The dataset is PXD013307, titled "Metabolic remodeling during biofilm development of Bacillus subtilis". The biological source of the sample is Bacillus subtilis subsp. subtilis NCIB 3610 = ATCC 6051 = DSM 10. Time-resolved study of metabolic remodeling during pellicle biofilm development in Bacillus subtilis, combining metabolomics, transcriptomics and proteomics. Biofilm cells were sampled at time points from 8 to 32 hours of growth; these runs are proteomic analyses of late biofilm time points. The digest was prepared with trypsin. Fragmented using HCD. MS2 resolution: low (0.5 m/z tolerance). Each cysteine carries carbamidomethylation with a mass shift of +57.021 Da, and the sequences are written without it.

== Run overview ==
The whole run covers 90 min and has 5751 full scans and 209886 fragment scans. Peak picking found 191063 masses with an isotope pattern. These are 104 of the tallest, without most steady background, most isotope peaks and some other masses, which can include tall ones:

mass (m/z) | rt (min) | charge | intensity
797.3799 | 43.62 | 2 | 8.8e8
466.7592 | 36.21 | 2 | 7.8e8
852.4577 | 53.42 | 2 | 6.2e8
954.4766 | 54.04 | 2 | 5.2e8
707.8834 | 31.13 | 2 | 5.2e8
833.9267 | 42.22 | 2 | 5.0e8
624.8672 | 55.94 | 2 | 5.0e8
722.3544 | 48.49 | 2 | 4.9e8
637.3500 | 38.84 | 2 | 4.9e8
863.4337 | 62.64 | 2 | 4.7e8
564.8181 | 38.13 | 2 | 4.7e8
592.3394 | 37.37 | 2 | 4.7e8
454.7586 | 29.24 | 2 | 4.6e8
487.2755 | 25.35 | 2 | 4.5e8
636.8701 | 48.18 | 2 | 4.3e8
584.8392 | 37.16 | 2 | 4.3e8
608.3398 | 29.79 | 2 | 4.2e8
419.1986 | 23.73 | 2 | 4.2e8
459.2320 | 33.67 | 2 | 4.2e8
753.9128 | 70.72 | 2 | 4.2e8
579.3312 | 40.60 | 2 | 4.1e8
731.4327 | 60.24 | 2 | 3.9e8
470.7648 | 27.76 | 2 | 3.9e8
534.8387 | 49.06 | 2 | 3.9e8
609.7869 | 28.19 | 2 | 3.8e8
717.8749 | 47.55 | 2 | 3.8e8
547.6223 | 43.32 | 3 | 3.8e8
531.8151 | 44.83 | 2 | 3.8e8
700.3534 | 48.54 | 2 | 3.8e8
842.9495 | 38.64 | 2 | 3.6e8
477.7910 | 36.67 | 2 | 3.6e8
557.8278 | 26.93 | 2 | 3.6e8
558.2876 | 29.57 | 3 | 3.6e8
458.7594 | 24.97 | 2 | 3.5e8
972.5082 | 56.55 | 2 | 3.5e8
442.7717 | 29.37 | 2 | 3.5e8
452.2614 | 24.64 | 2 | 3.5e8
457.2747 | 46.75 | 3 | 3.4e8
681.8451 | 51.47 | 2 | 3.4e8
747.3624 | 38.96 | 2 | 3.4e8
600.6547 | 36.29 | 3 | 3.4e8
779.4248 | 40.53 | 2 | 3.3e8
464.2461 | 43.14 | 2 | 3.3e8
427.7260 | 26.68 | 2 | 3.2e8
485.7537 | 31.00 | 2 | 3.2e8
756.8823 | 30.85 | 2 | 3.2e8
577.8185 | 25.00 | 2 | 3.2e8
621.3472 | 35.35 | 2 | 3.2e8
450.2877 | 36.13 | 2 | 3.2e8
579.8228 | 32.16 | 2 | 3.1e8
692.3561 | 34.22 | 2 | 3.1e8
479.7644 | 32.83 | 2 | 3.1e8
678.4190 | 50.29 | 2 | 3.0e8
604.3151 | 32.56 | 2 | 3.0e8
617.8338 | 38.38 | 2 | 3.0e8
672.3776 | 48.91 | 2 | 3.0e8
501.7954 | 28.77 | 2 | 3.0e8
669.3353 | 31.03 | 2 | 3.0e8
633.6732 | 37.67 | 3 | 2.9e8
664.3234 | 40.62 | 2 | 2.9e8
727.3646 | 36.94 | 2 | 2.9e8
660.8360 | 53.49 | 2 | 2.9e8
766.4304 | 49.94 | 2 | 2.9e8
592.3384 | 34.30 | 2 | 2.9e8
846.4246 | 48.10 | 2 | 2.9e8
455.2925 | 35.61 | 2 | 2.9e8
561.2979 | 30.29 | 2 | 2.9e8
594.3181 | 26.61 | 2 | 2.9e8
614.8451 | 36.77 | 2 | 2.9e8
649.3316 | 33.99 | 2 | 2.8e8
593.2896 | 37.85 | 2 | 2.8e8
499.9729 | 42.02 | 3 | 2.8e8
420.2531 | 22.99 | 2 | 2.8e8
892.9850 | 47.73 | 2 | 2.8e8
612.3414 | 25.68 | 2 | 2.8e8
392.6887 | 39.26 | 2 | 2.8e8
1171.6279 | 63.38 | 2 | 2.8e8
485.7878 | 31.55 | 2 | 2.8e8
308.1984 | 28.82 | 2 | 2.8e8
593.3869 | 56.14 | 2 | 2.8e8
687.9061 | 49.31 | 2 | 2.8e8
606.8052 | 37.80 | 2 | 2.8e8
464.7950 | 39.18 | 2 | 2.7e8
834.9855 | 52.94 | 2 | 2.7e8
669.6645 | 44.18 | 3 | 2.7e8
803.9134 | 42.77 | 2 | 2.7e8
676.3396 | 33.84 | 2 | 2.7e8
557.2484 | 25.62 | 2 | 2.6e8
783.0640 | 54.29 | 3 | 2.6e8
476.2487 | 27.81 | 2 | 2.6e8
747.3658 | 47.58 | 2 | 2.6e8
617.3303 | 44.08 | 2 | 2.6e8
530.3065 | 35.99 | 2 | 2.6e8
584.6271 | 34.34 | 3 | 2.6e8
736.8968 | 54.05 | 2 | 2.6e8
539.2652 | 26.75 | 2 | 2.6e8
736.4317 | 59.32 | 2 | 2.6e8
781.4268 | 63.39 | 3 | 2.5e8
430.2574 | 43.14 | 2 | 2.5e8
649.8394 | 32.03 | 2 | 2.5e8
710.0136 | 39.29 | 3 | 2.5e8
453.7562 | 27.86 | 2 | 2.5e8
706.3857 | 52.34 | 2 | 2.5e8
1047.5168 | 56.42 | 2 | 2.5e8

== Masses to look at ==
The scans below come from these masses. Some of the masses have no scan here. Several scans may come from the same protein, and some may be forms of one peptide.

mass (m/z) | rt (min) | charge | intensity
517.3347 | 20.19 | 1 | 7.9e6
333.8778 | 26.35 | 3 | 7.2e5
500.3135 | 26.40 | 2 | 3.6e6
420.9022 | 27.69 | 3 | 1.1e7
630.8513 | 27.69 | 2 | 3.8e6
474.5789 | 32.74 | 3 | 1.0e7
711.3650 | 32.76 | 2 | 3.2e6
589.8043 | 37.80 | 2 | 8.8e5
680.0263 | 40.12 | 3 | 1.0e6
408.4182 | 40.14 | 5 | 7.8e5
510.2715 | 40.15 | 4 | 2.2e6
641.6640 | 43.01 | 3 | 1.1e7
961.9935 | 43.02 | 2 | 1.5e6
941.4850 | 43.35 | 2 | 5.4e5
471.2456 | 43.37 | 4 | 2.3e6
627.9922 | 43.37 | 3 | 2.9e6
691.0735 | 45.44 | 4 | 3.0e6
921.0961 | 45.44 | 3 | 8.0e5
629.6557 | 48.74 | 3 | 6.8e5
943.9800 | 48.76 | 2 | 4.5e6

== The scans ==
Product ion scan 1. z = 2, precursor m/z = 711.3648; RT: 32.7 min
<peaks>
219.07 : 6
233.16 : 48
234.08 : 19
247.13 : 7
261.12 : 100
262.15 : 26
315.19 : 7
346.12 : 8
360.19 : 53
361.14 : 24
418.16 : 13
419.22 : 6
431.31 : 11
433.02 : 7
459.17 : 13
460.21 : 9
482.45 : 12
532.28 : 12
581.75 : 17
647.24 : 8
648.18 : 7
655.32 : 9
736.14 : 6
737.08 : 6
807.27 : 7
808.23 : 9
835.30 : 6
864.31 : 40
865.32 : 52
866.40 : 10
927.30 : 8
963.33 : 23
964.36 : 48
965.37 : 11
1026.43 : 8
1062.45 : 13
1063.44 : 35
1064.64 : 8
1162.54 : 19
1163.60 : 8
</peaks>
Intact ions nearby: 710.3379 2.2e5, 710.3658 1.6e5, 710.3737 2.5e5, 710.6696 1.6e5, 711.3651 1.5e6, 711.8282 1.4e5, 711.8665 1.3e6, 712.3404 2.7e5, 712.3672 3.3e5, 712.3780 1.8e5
Peak identities:
261.12,b2+
360.19,b3+
233.16,a2+
864.31,y8+
963.33,y9+
581.75,y11++
418.16,y3+
459.17,b4+
1062.45,y10+
482.45,y9++
431.31,a4+
655.32,y12++
647.24,y6+
315.19,y6-H2O++
807.27,y7+
Sequences that fit:
  LFVVVGCGGDRDK: 99%

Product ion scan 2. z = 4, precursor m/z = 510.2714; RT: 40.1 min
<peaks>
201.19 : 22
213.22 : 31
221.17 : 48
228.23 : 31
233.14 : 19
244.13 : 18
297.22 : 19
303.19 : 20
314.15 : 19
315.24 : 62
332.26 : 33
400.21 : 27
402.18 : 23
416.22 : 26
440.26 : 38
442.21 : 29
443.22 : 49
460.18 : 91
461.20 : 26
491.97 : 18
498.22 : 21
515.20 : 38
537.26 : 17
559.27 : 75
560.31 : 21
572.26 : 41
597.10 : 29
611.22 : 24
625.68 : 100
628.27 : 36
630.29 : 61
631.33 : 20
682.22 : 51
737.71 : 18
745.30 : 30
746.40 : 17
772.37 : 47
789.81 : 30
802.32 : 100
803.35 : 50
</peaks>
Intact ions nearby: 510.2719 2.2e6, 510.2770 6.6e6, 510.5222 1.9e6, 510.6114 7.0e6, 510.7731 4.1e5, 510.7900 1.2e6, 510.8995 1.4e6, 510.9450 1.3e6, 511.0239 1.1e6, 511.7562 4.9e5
Peak identities:
625.68,y11++
682.22,y12++
443.22,b9-H2O++ or b4-H2O+
789.81,y14++
597.10,y10++
400.21,y3+
402.18,y6++
201.19,b2+
303.19,y2+
314.15,b3+
537.26,y4+
Sequences that fit:
  SLLFSQLGGAFNHEHPKR: 99%

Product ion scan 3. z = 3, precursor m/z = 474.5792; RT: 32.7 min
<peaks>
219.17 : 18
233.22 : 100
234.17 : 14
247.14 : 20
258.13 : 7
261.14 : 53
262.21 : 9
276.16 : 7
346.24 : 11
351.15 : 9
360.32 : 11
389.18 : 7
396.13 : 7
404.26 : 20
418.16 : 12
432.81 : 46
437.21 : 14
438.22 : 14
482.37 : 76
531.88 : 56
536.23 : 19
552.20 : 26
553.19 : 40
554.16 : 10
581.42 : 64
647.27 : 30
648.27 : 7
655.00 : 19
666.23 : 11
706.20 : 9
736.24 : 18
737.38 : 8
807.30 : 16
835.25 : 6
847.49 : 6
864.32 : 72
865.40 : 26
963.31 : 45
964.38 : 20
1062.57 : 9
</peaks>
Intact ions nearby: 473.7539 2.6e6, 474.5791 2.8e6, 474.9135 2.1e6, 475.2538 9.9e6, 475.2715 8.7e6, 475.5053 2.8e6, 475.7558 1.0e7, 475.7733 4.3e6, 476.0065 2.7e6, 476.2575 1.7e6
Same neutral mass as scan 1, in a different charge state and at about the same time. The peaks in common include scan 1's y6+, y7+, y8+, y9+, y9++, y10+, y11++ and y12++.
Peak identities:
233.22,a2+
482.37,y9++
864.32,y8+
581.42,y11++
531.88,y10++
261.14,b2+
432.81,y8++
963.31,y9+
647.27,y6+
865.40,y8+ M+1
964.38,y9+ M+1
404.26,y7++
655.00,y12++
807.30,y7+
418.16,y3+
360.32,b3+
1062.57,y10+
396.13,y7-NH3++
648.27,y6+ M+1
258.13,y4-H2O++
Sequences that fit:
  LFVVVGCGGDRDK: 99%

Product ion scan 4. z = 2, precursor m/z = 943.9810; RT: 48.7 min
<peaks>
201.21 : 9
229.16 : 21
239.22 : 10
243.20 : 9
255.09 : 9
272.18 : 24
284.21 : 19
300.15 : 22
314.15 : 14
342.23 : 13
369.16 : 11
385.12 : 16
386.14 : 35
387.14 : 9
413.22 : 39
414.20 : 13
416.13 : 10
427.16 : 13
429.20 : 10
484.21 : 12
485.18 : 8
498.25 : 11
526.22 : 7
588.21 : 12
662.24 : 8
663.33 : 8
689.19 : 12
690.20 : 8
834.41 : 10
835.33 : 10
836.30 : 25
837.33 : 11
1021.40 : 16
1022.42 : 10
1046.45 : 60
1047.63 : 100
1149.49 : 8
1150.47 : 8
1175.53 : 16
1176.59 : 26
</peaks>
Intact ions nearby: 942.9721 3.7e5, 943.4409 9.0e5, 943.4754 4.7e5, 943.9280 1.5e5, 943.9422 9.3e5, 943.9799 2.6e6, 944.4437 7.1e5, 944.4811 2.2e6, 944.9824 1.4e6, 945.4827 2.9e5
Peak identities:
1046.45,y9+
413.22,b4+
386.14,y3+
836.30,y7+
272.18,y2+
284.21,b3+
385.12,a4+
1175.53,y10+
414.20,b4+ M+1
689.19,y6+
484.21,y4-NH3+
588.21,y5+
837.33,y7+ M+1
498.25,a5+
369.16,y3-NH3+
255.09,y2-NH3+
387.14,y3+ M+1
526.22,b5+
Sequences that fit:
  IAVELADEPIFTSDNPR: 99%

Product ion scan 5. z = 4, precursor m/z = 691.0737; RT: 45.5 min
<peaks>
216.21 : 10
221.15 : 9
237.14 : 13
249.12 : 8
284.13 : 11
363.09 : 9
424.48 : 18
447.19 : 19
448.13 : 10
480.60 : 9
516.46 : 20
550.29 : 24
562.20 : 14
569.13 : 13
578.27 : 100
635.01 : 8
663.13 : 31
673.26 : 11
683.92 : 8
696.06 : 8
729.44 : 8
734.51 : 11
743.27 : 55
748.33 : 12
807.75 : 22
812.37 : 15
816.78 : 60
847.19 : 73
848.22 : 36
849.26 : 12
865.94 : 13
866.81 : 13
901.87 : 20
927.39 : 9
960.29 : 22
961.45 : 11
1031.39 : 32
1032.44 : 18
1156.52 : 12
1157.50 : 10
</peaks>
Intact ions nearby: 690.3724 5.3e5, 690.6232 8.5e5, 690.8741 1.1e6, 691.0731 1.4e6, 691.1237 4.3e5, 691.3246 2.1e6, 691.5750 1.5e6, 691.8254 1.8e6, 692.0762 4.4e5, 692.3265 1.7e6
Peak identities:
847.19,b7+
816.78,y13++
743.27,y12++
848.22,b7+ M+1
1031.39,b9+
960.29,b8+
901.87,y15++
516.46,b9++
447.19,y3+
1032.44,b9+ M+1
812.37,y6+
562.20,y4+
569.13,b5+
865.94,y14++
237.14,b2+
1156.52,y9+
284.13,y2+
961.45,b8+ M+1
1157.50,y9+ M+1
480.60,b8++
927.39,y7+
Sequences that fit:
  VHGCDYDIAVFTNLTQDHLDYHK: 99%

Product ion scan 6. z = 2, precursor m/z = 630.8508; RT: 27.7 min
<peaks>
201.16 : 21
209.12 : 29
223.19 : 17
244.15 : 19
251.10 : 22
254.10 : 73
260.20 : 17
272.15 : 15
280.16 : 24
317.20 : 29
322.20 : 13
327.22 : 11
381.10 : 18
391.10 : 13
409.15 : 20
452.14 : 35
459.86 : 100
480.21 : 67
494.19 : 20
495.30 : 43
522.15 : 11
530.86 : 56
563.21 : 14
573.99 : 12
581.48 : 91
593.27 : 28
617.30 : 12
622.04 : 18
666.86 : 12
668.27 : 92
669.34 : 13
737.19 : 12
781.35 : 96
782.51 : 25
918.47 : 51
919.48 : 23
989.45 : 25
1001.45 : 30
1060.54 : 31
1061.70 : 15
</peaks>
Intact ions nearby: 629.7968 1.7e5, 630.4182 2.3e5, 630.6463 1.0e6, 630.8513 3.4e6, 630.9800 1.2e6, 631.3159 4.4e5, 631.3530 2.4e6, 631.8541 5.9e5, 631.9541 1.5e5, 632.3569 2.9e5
Peak identities:
459.86,y8++
781.35,y7+
668.27,y6+
581.48,y11++ or y5+
254.10,b3-H2O+
480.21,y4+ or b5+
530.86,y10++
918.47,y8+
495.30,y9++
1060.54,y10+
1001.45,b10+
317.20,y3+
593.27,b6+
989.45,y9+
782.51,y7+ M+1
919.48,y8+ M+1
201.16,b2+
244.15,a3+
622.04,parent-H2O++
260.20,y2+
272.15,b3+
1061.70,y10+ M+1
563.21,y5-H2O+
669.34,y6+ M+1
391.10,y7++ or b8++
Sequences that fit:
  VTAAHISTYGIK: 99%

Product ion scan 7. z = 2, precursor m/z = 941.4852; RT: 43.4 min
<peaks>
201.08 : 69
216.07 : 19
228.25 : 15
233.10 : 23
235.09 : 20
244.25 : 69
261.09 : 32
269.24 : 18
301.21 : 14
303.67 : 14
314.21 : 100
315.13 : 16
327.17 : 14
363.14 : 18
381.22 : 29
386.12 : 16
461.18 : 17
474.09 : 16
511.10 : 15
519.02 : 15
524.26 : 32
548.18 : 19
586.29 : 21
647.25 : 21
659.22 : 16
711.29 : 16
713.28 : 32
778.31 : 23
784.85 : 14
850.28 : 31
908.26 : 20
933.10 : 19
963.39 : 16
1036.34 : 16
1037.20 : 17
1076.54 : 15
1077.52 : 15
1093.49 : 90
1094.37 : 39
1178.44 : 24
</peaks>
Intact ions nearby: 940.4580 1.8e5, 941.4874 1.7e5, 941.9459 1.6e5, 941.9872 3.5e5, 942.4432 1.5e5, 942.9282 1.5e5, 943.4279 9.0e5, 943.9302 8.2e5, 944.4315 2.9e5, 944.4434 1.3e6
Compared with scan 2, this peptide measures about 156.10 Da lighter. Recurring here: that scan's b2+ and b3+. Moved by the same mass, divided by the ion's charge: scan 2's y3+ to 244.25 (y2+ here), y4+ to 381.22 (y3+ here), y14++ to 711.29 (y13++ here).
Peak identities:
314.21,b3+
1093.49,y10+
201.08,b2+
244.25,y2+
1094.37,y10+ M+1
381.22,y3+
647.25,y5+
908.26,y7+
548.18,b5+
363.14,y3-H2O+
461.18,b4+
659.22,b6-NH3+
1036.34,y9+
711.29,y13++
1076.54,y10-NH3+
784.85,y14++
Sequences that fit:
  SLLFSQLGGAFNHEHPK: 99%

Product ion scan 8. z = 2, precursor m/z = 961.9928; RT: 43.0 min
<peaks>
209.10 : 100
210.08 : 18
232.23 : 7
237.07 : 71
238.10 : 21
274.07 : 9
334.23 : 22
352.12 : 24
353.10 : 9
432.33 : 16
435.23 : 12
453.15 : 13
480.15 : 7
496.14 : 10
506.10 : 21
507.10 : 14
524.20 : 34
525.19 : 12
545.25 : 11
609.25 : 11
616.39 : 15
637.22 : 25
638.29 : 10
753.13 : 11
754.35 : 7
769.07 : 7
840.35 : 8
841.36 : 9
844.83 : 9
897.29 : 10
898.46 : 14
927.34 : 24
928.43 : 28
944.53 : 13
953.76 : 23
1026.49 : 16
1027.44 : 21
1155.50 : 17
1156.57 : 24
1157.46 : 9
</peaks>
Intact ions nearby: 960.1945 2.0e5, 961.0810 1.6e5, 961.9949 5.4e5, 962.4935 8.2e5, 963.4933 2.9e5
Peak identities:
209.10,a2+
237.07,b2+
524.20,b5+
637.22,b6+
352.12,b3+
927.34,y9+
334.23,b3-H2O+
506.10,b5-H2O+
1155.50,y11+
432.33,y4+
1026.49,y10+
616.39,y6+
453.15,b4+
525.19,b5+ M+1
435.23,b4-H2O+
545.25,y5+
609.25,a6+
638.29,b6+ M+1
897.29,b8+
496.14,a5+
840.35,y8+
232.23,y2+
Sequences that fit:
  HVDTAIMEVSSHALSLGR: 99%

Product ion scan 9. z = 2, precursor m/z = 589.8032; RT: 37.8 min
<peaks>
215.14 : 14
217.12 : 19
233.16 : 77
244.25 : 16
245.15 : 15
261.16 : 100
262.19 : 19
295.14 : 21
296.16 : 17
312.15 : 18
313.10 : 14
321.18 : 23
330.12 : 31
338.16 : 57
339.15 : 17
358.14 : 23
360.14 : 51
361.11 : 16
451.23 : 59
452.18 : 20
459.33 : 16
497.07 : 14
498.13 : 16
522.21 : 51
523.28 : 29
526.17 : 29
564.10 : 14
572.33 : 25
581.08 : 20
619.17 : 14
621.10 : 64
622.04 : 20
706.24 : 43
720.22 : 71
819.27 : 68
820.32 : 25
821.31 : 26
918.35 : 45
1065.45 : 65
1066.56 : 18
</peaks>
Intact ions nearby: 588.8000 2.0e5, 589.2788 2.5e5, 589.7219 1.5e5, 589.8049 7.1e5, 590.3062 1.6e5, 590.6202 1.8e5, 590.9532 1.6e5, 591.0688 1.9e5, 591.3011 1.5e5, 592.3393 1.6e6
Relative to scan 1, the neutral mass is about 243.12 Da lighter. Shared peaks include scan 1's b2+, b3+ and b4+. Moved by the same mass: that scan's y7+ to 564.10 (y5+ here), y8+ to 621.10 (y6+ here), y9+ to 720.22 (y7+ here), y10+ to 819.27 (y8+ here).
Peak identities:
261.16,b2+
233.16,a2+
720.22,y7+
819.27,y8+
1065.45,y10+
621.10,y6+
360.14,b3+
918.35,y9+
820.32,y8+ M+1
622.04,y6+ M+1
1066.56,y10+ M+1
361.11,b3+ M+1
459.33,b4+
564.10,y5+
Sequences that fit:
  LFVVVGCGGDR: 99%

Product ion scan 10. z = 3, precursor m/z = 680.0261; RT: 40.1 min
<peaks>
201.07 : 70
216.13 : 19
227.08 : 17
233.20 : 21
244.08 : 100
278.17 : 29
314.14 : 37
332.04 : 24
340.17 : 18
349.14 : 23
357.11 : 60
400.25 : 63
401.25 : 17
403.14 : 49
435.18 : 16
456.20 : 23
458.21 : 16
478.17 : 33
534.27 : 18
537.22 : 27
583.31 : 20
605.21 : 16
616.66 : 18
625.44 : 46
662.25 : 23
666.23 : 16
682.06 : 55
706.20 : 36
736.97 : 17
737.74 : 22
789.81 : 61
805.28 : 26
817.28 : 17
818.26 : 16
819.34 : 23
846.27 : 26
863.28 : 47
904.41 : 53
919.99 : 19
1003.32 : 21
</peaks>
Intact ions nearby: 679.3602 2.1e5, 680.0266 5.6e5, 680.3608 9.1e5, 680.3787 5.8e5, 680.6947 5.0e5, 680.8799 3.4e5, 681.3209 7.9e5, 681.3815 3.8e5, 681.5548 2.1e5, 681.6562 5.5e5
The same neutral mass as scan 2, at another charge and at about the same time. The peaks in common include scan 2's b2+, b3+, y3+, y4+, y11++, y12++ and y14++.
Peak identities:
201.07,b2+
400.25,y3+
789.81,y14++
682.06,y12++
863.28,y15++
625.44,y11++
314.14,b3+
537.22,y4+
401.25,y3+ M+1
736.97,y13-H2O++
666.23,y5+
Sequences that fit:
  SLLFSQLGGAFNHEHPKR: 90%

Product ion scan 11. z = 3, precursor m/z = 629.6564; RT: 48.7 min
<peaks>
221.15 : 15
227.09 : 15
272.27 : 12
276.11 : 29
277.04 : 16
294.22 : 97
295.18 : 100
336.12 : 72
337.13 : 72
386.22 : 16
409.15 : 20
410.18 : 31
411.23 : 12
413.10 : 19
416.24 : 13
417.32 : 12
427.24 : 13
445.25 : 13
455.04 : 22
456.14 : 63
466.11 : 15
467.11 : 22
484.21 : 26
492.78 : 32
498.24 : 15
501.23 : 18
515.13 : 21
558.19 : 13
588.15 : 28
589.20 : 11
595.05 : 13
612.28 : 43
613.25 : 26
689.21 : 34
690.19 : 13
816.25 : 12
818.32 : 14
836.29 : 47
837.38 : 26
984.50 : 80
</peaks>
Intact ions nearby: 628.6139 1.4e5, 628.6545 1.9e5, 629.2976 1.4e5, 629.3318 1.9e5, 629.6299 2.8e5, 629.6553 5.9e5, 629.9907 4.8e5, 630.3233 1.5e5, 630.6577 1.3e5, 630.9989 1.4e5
The same neutral mass as scan 4, in a different charge state and at about the same time. The peaks in common include that scan's b4+, y3+, y5+, y6+ and y7+.
Peak identities:
836.29,y7+
689.21,y6+
588.15,y5+
837.38,y7+ M+1
484.21,y4-NH3+
413.10,b4+
501.23,y4+
386.22,y3+
498.24,a5+
466.11,y8-H2O++
818.32,y7-H2O+
690.19,y6+ M+1
589.20,y5+ M+1
Sequences that fit:
  IAVELADEPIFTSDNPR: 90%

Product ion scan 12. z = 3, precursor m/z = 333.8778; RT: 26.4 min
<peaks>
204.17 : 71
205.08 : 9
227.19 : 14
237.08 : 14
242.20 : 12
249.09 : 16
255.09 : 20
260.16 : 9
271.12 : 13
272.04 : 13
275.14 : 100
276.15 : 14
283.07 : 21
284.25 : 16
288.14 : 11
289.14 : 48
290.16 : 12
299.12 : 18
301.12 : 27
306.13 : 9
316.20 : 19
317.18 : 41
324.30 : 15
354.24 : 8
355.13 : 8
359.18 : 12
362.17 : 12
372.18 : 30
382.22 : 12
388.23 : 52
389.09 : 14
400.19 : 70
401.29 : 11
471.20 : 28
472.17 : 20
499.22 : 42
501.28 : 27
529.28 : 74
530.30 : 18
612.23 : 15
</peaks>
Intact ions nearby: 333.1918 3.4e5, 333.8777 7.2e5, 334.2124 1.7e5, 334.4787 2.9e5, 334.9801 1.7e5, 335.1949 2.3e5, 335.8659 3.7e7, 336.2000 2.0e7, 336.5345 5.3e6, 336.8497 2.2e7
Peak identities:
275.14,y3+
204.17,y2+
400.19,b4+
388.23,y4+
499.22,b5+
372.18,a4+
301.12,b3+
501.28,y5+
283.07,b3-H2O+
389.09,y4+ M+1
382.22,b4-H2O+
401.29,b4+ M+1
Sequences that fit:
  KGDVVLIAGK: 99%

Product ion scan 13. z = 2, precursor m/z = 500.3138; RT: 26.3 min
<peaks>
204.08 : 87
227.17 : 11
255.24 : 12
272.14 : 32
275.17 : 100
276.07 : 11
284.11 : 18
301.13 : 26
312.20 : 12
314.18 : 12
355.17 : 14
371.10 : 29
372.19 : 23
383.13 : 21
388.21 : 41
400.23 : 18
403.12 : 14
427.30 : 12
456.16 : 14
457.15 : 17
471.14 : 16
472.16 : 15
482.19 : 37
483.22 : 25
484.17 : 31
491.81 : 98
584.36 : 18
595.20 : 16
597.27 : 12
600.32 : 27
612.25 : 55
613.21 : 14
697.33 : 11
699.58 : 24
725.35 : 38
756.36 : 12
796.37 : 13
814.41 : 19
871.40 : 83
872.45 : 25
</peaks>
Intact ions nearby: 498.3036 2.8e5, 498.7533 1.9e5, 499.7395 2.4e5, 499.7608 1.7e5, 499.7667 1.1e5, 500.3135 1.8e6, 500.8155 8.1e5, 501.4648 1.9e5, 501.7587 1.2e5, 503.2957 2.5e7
The same neutral mass as scan 12, at another charge and at about the same time. Recurring here: scan 12's b3+, b4+, y2+, y3+ and y4+.
Peak identities:
275.17,y3+
491.81,parent-H2O++
204.08,y2+
871.40,y9+
612.25,b6+
388.21,y4+
725.35,b7+
482.19,b5-NH3+
600.32,y6+
301.13,b3+
872.45,y9+ M+1
383.13,b4-NH3+
814.41,y8+
284.11,b3-NH3+
400.23,b4+
584.36,a6+
595.20,b6-NH3+
613.21,b6+ M+1
796.37,b8+
427.30,b9++ or y9-H2O++
Sequences that fit:
  KGDVVLIAGK: 99%

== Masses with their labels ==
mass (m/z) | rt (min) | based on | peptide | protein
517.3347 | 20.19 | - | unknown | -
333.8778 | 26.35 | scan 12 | KGDVVLIAGK | murE
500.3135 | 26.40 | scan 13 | KGDVVLIAGK | murE
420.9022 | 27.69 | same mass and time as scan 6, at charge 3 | VTAAHISTYGIK | murE
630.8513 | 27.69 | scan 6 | VTAAHISTYGIK | murE
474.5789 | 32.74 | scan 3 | LFVVVGCGGDRDK | murE
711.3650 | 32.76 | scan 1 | LFVVVGCGGDRDK | murE
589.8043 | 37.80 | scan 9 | LFVVVGCGGDR | murE
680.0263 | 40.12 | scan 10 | SLLFSQLGGAFNHEHPKR | murE
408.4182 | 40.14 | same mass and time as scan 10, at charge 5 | SLLFSQLGGAFNHEHPKR | murE
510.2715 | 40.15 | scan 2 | SLLFSQLGGAFNHEHPKR | murE
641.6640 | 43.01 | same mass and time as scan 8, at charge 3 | HVDTAIMEVSSHALSLGR | murE
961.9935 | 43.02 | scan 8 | HVDTAIMEVSSHALSLGR | murE
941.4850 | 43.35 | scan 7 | SLLFSQLGGAFNHEHPK | murE
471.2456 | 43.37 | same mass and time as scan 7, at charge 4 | SLLFSQLGGAFNHEHPK | murE
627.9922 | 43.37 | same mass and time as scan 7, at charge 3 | SLLFSQLGGAFNHEHPK | murE
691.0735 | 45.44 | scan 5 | VHGCDYDIAVFTNLTQDHLDYHK | murE
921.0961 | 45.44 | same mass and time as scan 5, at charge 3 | VHGCDYDIAVFTNLTQDHLDYHK | murE
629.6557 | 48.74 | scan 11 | IAVELADEPIFTSDNPR | murE
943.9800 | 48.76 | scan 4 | IAVELADEPIFTSDNPR | murE

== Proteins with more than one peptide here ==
- Scans 1, 2, 3, 4, 5, 6, 7, 8, 9, 10, 11, 12 and 13: 9 peptides of UDP-N-acetylmuramoyl-L-alanyl-D-glutamate--2,6-diaminopimelate ligase (murE, Q03523). These scans cover residues 169-209, 219-236, 252-263, 374-386, 395-411 and 450-459 of its 494 residues.